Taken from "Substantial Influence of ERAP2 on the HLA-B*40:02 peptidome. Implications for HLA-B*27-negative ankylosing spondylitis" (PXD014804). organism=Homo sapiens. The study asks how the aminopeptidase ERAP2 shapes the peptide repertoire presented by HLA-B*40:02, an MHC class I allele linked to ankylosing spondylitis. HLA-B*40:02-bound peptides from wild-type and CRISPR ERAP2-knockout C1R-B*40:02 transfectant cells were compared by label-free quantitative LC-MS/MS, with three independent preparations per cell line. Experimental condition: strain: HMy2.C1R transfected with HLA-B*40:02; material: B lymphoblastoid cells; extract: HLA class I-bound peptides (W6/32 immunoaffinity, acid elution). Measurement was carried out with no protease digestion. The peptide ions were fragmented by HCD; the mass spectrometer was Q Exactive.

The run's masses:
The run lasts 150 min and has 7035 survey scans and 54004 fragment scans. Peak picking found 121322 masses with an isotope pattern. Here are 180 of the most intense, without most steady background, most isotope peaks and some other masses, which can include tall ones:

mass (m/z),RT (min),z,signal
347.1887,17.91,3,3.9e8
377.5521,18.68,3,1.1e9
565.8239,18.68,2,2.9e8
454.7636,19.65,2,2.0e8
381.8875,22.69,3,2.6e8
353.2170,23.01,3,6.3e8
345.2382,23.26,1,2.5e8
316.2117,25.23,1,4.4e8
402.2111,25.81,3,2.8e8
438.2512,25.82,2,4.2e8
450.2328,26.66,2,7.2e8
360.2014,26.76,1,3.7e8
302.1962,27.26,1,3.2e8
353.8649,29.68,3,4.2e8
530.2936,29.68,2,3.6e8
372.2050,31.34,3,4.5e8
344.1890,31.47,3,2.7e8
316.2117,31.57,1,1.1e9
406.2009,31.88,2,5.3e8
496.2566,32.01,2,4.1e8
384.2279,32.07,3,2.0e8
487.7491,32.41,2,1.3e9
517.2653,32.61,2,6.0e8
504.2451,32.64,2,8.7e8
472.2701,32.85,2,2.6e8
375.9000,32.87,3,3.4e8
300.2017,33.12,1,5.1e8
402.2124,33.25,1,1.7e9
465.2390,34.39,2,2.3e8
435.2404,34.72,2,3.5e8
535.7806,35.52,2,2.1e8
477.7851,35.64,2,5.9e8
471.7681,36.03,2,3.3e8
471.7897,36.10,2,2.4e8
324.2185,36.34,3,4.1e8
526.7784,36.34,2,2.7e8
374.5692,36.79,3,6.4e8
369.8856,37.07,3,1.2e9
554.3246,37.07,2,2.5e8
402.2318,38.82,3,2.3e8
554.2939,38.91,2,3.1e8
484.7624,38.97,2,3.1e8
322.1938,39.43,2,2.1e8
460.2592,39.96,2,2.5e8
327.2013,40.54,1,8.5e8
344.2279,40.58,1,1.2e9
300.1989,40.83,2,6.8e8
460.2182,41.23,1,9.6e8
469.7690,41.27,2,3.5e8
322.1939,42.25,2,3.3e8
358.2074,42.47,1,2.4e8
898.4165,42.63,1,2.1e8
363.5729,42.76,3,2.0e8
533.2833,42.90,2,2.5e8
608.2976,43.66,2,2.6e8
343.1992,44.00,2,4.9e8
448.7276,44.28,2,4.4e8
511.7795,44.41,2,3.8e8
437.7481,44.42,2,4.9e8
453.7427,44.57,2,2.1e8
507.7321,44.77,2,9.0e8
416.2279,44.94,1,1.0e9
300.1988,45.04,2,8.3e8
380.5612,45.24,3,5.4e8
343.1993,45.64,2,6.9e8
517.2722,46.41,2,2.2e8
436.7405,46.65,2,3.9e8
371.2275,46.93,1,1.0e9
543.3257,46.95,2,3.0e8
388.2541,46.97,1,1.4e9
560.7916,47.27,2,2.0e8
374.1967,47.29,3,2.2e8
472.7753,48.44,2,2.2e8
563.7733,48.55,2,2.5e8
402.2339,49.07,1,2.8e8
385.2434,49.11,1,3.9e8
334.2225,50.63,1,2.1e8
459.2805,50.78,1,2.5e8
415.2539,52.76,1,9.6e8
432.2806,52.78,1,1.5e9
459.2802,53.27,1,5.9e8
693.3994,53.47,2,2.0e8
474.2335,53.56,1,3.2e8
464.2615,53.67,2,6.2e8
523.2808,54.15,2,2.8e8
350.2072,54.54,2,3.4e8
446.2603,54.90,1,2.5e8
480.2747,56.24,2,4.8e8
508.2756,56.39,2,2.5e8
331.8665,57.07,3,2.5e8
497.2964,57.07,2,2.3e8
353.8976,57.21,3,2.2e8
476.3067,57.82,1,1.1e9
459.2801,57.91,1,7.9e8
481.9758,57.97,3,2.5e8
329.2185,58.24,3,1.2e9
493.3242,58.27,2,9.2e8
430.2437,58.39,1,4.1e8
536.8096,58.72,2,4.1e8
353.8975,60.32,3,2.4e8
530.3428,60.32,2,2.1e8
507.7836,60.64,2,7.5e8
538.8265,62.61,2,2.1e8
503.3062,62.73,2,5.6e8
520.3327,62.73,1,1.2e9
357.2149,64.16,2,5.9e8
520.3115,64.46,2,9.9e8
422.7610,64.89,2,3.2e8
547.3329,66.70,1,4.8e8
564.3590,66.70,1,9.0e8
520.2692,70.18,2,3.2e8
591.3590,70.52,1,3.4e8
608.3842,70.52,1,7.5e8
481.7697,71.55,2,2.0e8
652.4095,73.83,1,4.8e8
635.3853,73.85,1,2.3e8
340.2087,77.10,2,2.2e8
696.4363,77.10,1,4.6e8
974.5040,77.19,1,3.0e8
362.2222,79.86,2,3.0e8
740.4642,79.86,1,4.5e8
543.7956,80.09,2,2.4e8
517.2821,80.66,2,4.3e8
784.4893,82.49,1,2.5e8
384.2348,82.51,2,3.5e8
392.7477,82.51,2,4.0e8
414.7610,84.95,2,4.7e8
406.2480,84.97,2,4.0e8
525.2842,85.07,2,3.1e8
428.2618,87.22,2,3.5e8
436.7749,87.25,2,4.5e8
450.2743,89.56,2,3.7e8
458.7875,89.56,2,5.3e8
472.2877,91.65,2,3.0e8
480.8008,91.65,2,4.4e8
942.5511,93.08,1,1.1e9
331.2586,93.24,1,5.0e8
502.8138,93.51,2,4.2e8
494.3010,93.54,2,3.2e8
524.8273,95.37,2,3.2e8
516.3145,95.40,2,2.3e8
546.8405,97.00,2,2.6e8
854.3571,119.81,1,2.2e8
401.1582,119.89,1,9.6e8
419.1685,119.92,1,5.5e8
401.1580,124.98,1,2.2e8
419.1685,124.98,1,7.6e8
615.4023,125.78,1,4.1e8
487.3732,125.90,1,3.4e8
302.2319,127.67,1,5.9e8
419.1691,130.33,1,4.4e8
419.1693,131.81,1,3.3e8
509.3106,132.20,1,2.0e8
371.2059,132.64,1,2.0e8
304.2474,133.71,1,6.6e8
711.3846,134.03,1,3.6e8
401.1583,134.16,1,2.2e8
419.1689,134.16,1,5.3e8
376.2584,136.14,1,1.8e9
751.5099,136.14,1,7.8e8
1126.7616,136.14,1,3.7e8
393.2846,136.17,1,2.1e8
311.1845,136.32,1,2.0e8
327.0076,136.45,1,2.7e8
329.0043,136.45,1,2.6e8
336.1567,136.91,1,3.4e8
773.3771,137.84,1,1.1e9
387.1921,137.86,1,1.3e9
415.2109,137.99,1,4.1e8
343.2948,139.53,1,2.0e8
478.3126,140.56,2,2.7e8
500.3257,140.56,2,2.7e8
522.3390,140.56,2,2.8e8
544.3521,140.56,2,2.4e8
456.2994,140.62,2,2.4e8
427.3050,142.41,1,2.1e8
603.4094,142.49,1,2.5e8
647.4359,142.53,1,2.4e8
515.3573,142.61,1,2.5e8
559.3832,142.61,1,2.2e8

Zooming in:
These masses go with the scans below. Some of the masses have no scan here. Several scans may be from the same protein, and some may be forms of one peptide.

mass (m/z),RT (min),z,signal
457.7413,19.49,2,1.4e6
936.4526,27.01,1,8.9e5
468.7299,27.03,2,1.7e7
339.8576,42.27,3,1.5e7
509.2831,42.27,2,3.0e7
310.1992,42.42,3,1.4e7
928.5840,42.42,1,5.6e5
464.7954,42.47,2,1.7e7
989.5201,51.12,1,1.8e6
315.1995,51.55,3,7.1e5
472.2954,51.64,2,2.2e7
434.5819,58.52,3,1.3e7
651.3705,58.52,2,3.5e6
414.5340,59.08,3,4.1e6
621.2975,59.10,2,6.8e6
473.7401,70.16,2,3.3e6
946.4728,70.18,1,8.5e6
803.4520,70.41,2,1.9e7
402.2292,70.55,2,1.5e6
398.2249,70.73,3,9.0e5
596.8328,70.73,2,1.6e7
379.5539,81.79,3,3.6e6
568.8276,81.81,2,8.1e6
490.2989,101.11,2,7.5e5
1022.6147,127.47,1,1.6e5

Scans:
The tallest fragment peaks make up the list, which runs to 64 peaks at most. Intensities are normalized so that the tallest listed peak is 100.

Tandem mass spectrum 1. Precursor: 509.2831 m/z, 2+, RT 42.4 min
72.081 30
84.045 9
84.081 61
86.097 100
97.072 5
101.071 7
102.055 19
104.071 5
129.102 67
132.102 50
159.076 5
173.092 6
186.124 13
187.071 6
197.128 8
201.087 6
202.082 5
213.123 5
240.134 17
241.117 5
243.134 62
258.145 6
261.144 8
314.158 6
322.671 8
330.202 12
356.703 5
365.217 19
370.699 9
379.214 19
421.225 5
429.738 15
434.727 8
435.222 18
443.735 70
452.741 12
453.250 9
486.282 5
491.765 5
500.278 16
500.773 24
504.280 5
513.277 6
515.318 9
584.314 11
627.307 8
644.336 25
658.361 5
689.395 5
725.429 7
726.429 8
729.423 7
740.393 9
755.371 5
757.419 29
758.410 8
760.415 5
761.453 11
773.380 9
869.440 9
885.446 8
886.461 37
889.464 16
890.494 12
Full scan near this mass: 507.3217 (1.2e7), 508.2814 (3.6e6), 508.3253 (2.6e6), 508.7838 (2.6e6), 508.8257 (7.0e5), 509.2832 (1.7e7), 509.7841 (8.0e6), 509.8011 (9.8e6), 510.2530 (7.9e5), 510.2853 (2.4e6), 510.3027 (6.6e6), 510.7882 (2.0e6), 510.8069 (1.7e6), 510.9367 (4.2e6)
Match: KERTEIEL
Confidence: confident, 99%
Could also be: none
Source protein: Formin-binding protein 1 (FNBP1, Q96RU3)
Assignments: 132.102 y1, 261.144 y2, 760.415 y6, 889.464 y7, 258.145 b2, 644.336 b5, 322.671 b5++, 757.419 b6, 379.214 b6++, 886.461 b7, 443.735 b7++, 243.134 y2-H2O, 240.134 b2-H2O, 241.117 b2-NH3, 627.307 b5-NH3, 314.158 b5-NH3++, 740.393 b6-NH3, 370.699 b6-NH3++, 869.440 b7-NH3, 434.727 b7-H2O++, 435.222 b7-NH3++, 729.423 a6, 500.278 precursor-H2O++, 500.773 precursor-NH3++, 84.045 imm. E-H2O, 84.081 imm. K-NH3, 86.097 imm. L/I, 102.055 imm. E
Likely interfering peptide: KEFVGKPTI (2+, m/z 509.80): 330.202 y3, 504.280 b4, 515.318 y5, 689.395 b6, 761.453 y7, 890.494 y8

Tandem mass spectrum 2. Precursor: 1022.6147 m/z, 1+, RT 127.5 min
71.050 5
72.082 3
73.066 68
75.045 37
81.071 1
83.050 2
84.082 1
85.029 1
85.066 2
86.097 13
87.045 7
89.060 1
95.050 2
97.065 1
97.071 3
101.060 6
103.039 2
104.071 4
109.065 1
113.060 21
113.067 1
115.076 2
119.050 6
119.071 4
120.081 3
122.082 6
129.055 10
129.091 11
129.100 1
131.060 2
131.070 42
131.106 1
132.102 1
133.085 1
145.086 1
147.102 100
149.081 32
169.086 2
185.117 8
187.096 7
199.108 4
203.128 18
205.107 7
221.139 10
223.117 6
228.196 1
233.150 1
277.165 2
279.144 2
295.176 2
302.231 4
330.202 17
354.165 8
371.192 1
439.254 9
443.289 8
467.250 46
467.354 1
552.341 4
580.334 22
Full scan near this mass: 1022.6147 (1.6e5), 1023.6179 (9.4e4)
Match: [Gln->pyro-Glu]-QEILILPTI
Confidence: confident, 99%
Could also be: none
Source protein: Condensin complex subunit 3 (NCAPG, Q9BPX3)
Assignments: 132.102 y1, 233.150 y2, 330.202 y3, 443.289 y4, 354.165 b3, 467.250 b4, 580.334 b5, 439.254 a4, 552.341 a5, 86.097 imm. L/I

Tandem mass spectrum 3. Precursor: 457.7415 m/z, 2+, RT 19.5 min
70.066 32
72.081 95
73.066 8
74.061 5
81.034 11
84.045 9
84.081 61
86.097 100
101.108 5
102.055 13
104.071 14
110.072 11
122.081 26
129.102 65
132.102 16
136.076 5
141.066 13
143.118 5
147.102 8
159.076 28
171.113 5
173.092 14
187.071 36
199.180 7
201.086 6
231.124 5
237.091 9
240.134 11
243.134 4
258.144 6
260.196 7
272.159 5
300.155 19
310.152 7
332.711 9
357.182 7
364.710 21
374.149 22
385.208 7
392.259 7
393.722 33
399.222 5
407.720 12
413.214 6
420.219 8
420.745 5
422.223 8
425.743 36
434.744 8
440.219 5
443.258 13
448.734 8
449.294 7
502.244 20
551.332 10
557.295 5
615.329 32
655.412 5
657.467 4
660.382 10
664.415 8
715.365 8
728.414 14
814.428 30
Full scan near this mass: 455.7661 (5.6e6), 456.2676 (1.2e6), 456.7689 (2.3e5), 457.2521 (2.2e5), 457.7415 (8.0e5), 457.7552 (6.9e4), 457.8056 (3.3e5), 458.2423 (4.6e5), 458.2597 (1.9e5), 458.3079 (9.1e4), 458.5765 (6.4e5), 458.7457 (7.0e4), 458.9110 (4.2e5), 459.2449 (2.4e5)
Match: GEIIKHM[Oxidation]A
Confidence: confident, 99%
Could also be: none
Source protein: AP-3 complex subunit beta-1 (AP3B1, O00203)
Assignments: 237.091 y2, 374.149 y3, 502.244 y4, 615.329 y5, 728.414 y6, 364.710 y6++, 187.071 b2, 300.155 b3, 413.214 b7++, 173.092 y2-CH4SO, 310.152 y3-CH4SO, 551.332 y5-CH4SO, 664.415 y6-CH4SO, 332.711 y6-CH4SO++, 660.382 b6-H2O, 159.076 a2, 272.159 a3, 425.743 precursor-CH4SO++, 448.734 precursor-H2O++, 84.045 imm. E-H2O, 84.081 imm. K-NH3, 86.097 imm. L/I, 101.108 imm. K, 102.055 imm. E, 110.072 imm. H

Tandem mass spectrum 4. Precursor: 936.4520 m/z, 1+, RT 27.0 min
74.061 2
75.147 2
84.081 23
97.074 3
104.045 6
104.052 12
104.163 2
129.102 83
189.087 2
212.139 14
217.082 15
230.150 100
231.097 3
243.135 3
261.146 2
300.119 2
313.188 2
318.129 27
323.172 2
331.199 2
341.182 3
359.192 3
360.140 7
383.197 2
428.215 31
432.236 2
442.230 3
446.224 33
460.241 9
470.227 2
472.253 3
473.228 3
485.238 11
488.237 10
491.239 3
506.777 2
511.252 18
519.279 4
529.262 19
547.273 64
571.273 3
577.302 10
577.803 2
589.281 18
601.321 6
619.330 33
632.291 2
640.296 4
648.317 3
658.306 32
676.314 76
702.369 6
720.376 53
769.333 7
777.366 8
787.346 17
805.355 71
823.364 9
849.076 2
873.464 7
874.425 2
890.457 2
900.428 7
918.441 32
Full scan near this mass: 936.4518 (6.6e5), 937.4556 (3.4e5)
Match: SETKTEEL
Confidence: confident, 99%
Could also be: none
Source protein: Ras GTPase-activating protein-binding protein 2 (G3BP2, Q9UN86)
Assignments: 261.146 y2, 491.239 y4, 619.330 y5, 720.376 y6, 217.082 b2, 318.129 b3, 446.224 b4, 547.273 b5, 676.314 b6, 805.355 b7, 243.135 y2-H2O, 473.228 y4-H2O, 601.321 y5-H2O, 702.369 y6-H2O, 428.215 b4-H2O, 529.262 b5-H2O, 658.306 b6-H2O, 787.346 b7-H2O, 189.087 a2, 519.279 a5, 648.317 a6, 777.366 a7, 918.441 precursor-H2O, 212.139 internal TK-H2O, 230.150 internal TK, 231.097 internal ET, 313.188 internal TKT-H2O, 331.199 internal TKT, 341.182 internal ETK-H2O, 359.192 internal ETK, 360.140 internal TEE, 460.241 internal ETKT, 488.237 internal KTEE, 74.061 imm. T, 84.081 imm. K-NH3

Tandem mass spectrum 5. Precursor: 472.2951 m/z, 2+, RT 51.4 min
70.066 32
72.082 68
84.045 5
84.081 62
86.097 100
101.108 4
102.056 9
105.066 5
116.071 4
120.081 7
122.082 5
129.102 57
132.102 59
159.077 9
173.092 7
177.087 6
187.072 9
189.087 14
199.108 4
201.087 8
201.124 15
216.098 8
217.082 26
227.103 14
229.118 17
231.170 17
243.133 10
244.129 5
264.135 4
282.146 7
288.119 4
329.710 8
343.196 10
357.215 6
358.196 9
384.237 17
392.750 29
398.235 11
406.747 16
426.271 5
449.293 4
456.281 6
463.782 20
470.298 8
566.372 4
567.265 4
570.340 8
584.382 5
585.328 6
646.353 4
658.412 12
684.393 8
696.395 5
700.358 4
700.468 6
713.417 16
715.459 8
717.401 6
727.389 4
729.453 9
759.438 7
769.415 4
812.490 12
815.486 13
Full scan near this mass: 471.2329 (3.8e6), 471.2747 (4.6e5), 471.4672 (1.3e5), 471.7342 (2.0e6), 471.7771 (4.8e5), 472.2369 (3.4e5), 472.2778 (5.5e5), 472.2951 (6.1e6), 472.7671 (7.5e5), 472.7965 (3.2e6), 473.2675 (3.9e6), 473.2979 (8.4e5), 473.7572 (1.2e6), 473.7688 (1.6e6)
Match: KDVKIEVL
Confidence: probable, 90%
Could also be: none
Source protein: Golgin subfamily B member 1 (GOLGB1, Q14789)
Assignments: 132.102 y1, 231.170 y2, 700.468 y6, 815.486 y7, 244.129 b2, 343.196 b3, 584.382 b5, 713.417 b6, 357.215 b6++, 812.490 b7, 406.747 b7++, 227.103 b2-NH3, 566.372 b5-H2O, 696.395 b6-NH3, 398.235 b7-NH3++, 101.108 a1, 463.782 precursor-NH3++, 201.124 internal EV-CO, 229.118 internal EV, 243.133 internal IE, 456.281 internal DVKI, 470.298 internal VKIE, 72.082 imm. V, 84.045 imm. E-H2O, 84.081 imm. K-NH3, 86.097 imm. L/I, 102.056 imm. E

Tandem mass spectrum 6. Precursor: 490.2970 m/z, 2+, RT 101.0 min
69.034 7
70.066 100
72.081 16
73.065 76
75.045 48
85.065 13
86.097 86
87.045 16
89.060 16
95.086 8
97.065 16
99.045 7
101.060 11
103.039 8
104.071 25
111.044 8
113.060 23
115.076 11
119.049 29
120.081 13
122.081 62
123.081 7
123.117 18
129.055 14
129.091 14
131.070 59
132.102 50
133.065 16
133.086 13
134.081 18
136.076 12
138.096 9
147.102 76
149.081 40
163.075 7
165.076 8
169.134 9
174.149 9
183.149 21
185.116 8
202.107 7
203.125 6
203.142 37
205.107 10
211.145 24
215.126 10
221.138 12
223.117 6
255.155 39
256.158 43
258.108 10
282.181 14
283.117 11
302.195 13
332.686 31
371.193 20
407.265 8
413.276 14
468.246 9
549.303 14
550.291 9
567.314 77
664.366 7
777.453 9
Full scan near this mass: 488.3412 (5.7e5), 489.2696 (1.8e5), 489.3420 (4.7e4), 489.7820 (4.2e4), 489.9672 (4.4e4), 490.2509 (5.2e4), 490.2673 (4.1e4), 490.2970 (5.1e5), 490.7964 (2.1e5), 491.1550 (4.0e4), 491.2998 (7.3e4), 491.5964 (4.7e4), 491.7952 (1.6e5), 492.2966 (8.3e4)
Match: QELPVPLAL
Confidence: confident, 99%
Could also be: none
Source protein: Nucleotide-binding oligomerization domain-containing protein 2 (NOD2, Q9HC29)
Assignments: 132.102 y1, 203.142 y2, 413.276 y4, 258.108 b2, 371.193 b3, 468.246 b4, 567.314 b5, 664.366 b6, 777.453 b7, 549.303 b5-H2O, 550.291 b5-NH3, 282.181 internal PLA, 407.265 internal LPVP, 70.066 imm. P, 72.081 imm. V, 86.097 imm. L/I

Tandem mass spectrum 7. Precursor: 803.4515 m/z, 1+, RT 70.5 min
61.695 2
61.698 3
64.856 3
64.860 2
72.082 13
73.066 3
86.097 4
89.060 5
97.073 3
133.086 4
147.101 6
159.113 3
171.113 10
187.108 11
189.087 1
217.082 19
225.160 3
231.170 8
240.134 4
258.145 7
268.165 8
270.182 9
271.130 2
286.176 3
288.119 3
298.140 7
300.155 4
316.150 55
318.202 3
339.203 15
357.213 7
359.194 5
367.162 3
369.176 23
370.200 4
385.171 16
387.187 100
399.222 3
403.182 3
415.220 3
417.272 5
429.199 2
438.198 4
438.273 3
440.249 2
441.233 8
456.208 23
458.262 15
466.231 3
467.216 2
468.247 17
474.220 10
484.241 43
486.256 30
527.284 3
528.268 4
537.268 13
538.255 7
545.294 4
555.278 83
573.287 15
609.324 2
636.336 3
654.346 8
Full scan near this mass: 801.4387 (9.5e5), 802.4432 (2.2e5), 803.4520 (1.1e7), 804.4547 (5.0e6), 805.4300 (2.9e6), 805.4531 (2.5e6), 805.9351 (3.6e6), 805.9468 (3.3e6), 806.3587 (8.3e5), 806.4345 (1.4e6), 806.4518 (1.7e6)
Match: SEVAVSVL
Confidence: confident, 99%
Could also be: none
Source protein: Condensin complex subunit 3 (NCAPG, Q9BPX3)
Assignments: 231.170 y2, 318.202 y3, 417.272 y4, 217.082 b2, 316.150 b3, 387.187 b4, 486.256 b5, 573.287 b6, 369.176 b4-H2O, 468.247 b5-H2O, 555.278 b6-H2O, 654.346 b7-H2O, 189.087 a2, 359.194 a4, 458.262 a5, 545.294 a6, 159.113 internal VS-CO, 171.113 internal VA, 187.108 internal VS, 240.134 internal AVS-H2O, 258.145 internal AVS, 268.165 internal VSV-H2O, 270.182 internal VAV, 286.176 internal VSV, 300.155 internal EVA, 357.213 internal VAVS, 399.222 internal EVAV, 72.082 imm. V, 86.097 imm. L/I

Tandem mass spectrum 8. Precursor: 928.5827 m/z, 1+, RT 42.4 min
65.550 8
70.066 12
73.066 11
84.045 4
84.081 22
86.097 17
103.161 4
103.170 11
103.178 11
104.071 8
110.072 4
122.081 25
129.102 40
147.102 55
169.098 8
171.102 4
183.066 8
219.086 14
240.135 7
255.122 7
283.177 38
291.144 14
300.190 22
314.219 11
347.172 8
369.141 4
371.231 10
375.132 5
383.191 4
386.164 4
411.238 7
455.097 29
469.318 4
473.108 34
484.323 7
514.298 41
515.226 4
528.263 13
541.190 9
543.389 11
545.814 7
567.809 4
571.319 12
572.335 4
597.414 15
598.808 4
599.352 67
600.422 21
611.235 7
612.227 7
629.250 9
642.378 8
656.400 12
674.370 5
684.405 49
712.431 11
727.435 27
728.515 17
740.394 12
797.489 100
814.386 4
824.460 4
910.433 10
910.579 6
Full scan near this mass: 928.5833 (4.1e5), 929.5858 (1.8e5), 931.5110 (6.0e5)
Match: AEKGKGLIL
Confidence: confident, 98%
Could also be: none
Source protein: Guanylate cyclase soluble subunit beta-1 (GUCY1B1, Q02153)
Assignments: 543.389 y5, 514.298 b5, 571.319 b6, 684.405 b7, 797.489 b8, 910.579 precursor-H2O, 314.219 internal KGK, 84.045 imm. E-H2O, 84.081 imm. K-NH3, 86.097 imm. L/I

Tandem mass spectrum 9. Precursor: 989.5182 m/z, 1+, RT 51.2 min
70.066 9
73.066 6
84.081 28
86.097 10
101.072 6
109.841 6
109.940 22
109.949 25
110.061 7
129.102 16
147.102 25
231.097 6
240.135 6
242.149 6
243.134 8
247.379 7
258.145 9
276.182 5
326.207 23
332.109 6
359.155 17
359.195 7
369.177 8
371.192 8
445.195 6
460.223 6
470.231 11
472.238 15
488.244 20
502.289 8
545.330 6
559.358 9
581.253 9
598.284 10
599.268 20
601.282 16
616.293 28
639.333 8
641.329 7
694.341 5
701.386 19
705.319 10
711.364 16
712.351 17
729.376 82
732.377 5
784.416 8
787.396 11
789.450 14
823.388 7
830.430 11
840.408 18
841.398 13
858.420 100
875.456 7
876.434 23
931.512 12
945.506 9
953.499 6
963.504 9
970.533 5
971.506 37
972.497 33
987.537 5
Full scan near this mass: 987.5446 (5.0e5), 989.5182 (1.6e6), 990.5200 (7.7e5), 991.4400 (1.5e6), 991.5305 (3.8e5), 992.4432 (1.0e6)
Match: KETEQLEI
Confidence: confident, 99%
Could also be: none
Source protein: Condensin complex subunit 3 (NCAPG, Q9BPX3)
Assignments: 502.289 y4, 732.377 y6, 258.145 b2, 359.195 b3, 616.293 b5, 729.376 b6, 858.420 b7, 243.134 y2-H2O, 470.231 b4-H2O, 598.284 b5-H2O, 599.268 b5-NH3, 711.364 b6-H2O, 712.351 b6-NH3, 840.408 b7-H2O, 841.398 b7-NH3, 701.386 a6, 830.430 a7, 971.506 precursor-H2O, 972.497 precursor-NH3, 231.097 internal ET, 242.149 internal QL, 359.155 internal TEQ, 371.192 internal EQL, 472.238 internal TEQL, 84.081 imm. K-NH3, 86.097 imm. L/I, 101.072 imm. Q

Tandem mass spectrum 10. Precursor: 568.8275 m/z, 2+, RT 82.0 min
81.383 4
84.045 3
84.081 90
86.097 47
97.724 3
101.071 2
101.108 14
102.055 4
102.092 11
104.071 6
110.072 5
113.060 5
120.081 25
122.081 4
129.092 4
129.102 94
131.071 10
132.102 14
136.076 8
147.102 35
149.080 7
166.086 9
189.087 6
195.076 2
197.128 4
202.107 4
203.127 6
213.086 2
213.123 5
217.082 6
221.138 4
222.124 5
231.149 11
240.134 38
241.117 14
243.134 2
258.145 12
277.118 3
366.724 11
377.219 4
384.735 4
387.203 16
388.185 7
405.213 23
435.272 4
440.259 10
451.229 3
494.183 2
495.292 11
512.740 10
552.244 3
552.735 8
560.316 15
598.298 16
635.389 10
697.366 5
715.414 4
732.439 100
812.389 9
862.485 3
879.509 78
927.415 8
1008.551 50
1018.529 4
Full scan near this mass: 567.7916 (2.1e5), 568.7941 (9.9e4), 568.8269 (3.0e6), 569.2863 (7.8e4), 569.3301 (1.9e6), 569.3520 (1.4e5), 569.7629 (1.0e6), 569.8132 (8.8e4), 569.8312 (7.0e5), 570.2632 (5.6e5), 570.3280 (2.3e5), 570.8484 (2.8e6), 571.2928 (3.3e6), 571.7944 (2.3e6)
Match: KEFPSILRF
Confidence: confident, 99%
Could also be: none
Source protein: Myeloid differentiation primary response protein MyD88 (MYD88, Q99836)
Assignments: 166.086 y1, 435.272 y3, 635.389 y5, 732.439 y6, 366.724 y6++, 879.509 y7, 440.259 y7++, 1008.551 y8, 258.145 b2, 405.213 b3, 715.414 y6-NH3, 862.485 y7-NH3, 240.134 b2-H2O, 241.117 b2-NH3, 387.203 b3-H2O, 388.185 b3-NH3, 101.108 a1, 377.219 a3, 560.316 precursor-NH3++, 277.118 internal EF, 84.045 imm. E-H2O, 84.081 imm. K-NH3, 86.097 imm. L/I, 102.055 imm. E, 120.081 imm. F

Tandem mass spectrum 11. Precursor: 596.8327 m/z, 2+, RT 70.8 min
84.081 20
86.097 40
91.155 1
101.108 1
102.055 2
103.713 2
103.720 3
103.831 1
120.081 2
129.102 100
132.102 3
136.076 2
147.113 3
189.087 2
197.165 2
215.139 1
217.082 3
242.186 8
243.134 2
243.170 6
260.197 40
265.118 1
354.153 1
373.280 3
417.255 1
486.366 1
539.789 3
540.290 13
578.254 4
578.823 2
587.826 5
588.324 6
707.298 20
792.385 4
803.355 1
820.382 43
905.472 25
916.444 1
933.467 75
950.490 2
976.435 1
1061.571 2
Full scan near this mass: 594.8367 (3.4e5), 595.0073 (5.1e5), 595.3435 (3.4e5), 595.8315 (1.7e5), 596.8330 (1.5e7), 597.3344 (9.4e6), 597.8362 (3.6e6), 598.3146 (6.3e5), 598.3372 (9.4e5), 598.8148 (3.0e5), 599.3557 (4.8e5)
Match: REYEELIKL
Confidence: confident, 99%
Could also be: none
Source protein: Nexilin (NEXN, Q0ZGT2)
Assignments: 132.102 y1, 260.197 y2, 373.280 y3, 486.366 y4, 578.254 b4, 707.298 b5, 354.153 b5++, 820.382 b6, 933.467 b7, 1061.571 b8, 242.186 y2-H2O, 243.170 y2-NH3, 803.355 b6-NH3, 916.444 b7-NH3, 792.385 a6, 905.472 a7, 587.826 precursor-H2O++, 588.324 precursor-NH3++, 215.139 internal EL-CO, 243.134 internal EL, 84.081 imm. K-NH3, 86.097 imm. L/I, 101.108 imm. K, 102.055 imm. E, 136.076 imm. Y

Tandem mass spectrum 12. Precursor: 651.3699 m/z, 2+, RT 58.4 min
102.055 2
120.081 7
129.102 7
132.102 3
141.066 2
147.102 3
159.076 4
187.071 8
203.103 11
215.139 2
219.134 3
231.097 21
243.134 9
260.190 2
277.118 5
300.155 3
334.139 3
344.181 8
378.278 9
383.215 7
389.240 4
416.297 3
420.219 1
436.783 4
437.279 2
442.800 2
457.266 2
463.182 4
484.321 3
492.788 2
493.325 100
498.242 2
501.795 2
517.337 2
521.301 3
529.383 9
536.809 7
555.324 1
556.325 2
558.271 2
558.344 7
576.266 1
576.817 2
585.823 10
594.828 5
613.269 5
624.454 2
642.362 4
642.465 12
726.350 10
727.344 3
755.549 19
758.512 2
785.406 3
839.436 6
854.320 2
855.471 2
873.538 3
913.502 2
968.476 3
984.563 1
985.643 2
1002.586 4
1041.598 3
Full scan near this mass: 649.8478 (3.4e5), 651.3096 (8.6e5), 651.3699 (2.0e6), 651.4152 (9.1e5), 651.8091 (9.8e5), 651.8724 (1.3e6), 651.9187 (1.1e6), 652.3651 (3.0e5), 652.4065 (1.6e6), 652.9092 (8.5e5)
Match: GEIEDKLKKEL
Confidence: confident, 99%
Could also be: none
Source protein: Golgin subfamily B member 1 (GOLGB1, Q14789)
Assignments: 132.102 y1, 389.240 y3, 517.337 y4, 758.512 y6, 873.538 y7, 437.279 y7++, 1002.586 y8, 501.795 y8++, 558.344 y9++, 187.071 b2, 300.155 b3, 785.406 b7, 913.502 b8, 1041.598 b9, 521.301 b9++, 585.823 b10++, 243.134 y2-H2O, 984.563 y8-H2O, 492.788 y8-H2O++, 576.817 b10-H2O++, 159.076 a2, 642.362 precursor-H2O++, 102.055 imm. E

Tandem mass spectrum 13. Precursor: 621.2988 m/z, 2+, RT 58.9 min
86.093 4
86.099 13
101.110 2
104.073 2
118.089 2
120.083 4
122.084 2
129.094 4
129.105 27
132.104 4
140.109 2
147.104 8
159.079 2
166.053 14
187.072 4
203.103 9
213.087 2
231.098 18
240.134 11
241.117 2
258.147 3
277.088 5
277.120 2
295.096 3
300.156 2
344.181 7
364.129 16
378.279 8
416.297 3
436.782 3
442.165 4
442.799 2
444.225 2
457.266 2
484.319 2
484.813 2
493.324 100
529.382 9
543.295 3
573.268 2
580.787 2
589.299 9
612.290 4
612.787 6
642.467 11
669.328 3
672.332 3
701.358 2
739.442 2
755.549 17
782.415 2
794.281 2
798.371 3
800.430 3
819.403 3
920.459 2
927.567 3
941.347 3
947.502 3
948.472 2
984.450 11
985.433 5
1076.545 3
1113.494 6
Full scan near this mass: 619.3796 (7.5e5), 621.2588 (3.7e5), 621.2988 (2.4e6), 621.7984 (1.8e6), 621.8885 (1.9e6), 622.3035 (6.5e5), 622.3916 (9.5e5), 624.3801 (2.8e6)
Match: KEWEKVFEM[Oxidation]
Confidence: confident, 99%
Could also be: none
Source protein: DNA replication licensing factor MCM6 (MCM6, Q14566)
Assignments: 166.053 y1, 295.096 y2, 442.165 y3, 669.328 y5, 798.371 y6, 984.450 y7, 1113.494 y8, 258.147 b2, 444.225 b3, 573.268 b4, 701.358 b5, 800.430 b6, 947.502 b7, 1076.545 b8, 231.098 y2-CH4SO, 277.088 y2-H2O, 240.134 b2-H2O, 241.117 b2-NH3, 782.415 b6-H2O, 589.299 precursor-CH4SO++, 612.290 precursor-H2O++, 612.787 precursor-NH3++, 543.295 internal WEKV, 120.083 imm. F

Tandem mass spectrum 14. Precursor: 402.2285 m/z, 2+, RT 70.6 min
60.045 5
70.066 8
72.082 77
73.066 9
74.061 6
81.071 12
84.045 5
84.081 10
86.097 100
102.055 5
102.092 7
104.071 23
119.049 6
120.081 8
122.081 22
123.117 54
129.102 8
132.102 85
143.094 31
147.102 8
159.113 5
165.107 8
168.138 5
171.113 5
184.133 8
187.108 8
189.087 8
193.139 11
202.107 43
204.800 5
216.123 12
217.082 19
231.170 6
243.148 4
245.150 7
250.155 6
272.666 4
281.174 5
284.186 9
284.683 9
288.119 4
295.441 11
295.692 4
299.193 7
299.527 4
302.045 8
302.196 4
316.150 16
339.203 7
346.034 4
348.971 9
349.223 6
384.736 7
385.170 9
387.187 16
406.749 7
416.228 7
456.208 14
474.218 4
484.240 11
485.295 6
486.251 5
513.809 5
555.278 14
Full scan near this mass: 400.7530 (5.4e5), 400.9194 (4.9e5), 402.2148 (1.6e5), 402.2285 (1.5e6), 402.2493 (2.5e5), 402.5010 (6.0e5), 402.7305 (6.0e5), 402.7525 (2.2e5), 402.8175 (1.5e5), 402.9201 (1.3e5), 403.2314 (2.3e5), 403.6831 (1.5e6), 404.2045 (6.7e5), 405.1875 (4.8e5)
The same neutral mass as scan 7, in a different charge state and at about the same time. Shared peaks include scan 7's b2, b3, b4, b5 and y2.
Match: SEVAVSVL
Confidence: confident, 99%
Could also be: none
Source protein: Condensin complex subunit 3 (NCAPG, Q9BPX3)
Assignments: 132.102 y1, 231.170 y2, 217.082 b2, 316.150 b3, 387.187 b4, 486.251 b5, 555.278 b6-H2O, 60.045 a1, 189.087 a2, 159.113 internal VS-CO, 171.113 internal VA, 187.108 internal VS, 72.082 imm. V, 84.045 imm. E-H2O, 86.097 imm. L/I, 102.055 imm. E

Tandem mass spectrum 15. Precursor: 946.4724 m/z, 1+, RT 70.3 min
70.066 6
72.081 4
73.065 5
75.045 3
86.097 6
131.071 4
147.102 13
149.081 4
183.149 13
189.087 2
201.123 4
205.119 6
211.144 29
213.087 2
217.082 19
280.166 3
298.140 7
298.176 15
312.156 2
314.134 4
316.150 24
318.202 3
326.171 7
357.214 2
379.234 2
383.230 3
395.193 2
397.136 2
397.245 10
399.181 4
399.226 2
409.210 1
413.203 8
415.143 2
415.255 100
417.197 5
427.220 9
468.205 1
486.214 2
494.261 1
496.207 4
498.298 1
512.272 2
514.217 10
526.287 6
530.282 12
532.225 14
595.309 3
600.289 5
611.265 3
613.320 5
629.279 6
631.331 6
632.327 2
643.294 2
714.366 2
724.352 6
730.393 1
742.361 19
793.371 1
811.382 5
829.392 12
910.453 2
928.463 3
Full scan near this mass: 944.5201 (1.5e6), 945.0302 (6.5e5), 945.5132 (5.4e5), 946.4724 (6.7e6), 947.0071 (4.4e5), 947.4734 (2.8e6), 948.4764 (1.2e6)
Match: SEVTDPLSV
Confidence: confident, 99%
Could also be: none
Source protein: Peroxisomal targeting signal 1 receptor (PEX5, P50542)
Assignments: 205.119 y2, 318.202 y3, 415.255 y4, 530.282 y5, 631.331 y6, 730.393 y7, 217.082 b2, 316.150 b3, 417.197 b4, 532.225 b5, 629.279 b6, 742.361 b7, 829.392 b8, 397.245 y4-H2O, 512.272 y5-H2O, 613.320 y6-H2O, 514.217 b5-H2O, 611.265 b6-H2O, 724.352 b7-H2O, 811.382 b8-H2O, 189.087 a2, 714.366 a7, 928.463 precursor-H2O, 183.149 internal PL-CO, 201.123 internal VT, 211.144 internal PL, 213.087 internal DP, 280.166 internal PLS-H2O, 298.176 internal PLS, 314.134 internal TDP, 326.171 internal DPL, 413.203 internal VTDP, 427.220 internal TDPL, 70.066 imm. P, 72.081 imm. V, 86.097 imm. L/I

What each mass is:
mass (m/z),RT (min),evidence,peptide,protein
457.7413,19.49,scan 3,GEIIKHM[Oxidation]A,AP3B1
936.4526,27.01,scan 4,SETKTEEL,G3BP2
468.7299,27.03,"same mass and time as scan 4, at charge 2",SETKTEEL,G3BP2
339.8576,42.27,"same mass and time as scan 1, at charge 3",KERTEIEL,FNBP1
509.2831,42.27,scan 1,KERTEIEL,FNBP1
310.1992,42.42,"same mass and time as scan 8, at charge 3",AEKGKGLIL,GUCY1B1
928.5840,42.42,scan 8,AEKGKGLIL,GUCY1B1
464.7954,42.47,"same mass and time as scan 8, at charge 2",AEKGKGLIL,GUCY1B1
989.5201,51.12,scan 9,KETEQLEI,NCAPG
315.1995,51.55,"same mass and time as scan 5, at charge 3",KDVKIEVL,GOLGB1
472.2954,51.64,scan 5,KDVKIEVL,GOLGB1
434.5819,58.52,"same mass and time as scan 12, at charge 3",GEIEDKLKKEL,GOLGB1
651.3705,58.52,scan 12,GEIEDKLKKEL,GOLGB1
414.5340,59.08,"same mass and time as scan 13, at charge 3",KEWEKVFEM[Oxidation],MCM6
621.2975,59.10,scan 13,KEWEKVFEM[Oxidation],MCM6
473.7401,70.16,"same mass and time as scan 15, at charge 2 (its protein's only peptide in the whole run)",SEVTDPLSV,PEX5 (rests on one peptide)
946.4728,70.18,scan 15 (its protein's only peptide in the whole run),SEVTDPLSV,PEX5 (rests on one peptide)
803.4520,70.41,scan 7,SEVAVSVL,NCAPG
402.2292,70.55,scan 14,SEVAVSVL,NCAPG
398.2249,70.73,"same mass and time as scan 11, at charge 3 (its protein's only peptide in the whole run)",REYEELIKL,NEXN (rests on one peptide)
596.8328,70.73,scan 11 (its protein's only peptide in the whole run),REYEELIKL,NEXN (rests on one peptide)
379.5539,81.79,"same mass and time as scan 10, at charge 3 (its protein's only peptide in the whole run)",KEFPSILRF,MYD88 (rests on one peptide)
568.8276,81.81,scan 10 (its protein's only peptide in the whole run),KEFPSILRF,MYD88 (rests on one peptide)
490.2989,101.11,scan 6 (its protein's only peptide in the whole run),QELPVPLAL,NOD2 (rests on one peptide)
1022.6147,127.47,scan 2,[Gln->pyro-Glu]-QEILILPTI,NCAPG

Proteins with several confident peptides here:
- Scans 2, 7, 9 and 14: 3 peptides of Condensin complex subunit 3 (NCAPG, Q9BPX3). These scans cover residues 294-301, 428-436 and 537-544 of its 1015 residues.
- Scans 5 and 12: 2 peptides of Golgin subfamily B member 1 (GOLGB1, Q14789). These scans cover residues 808-815 and 2674-2684 of its 3259 residues.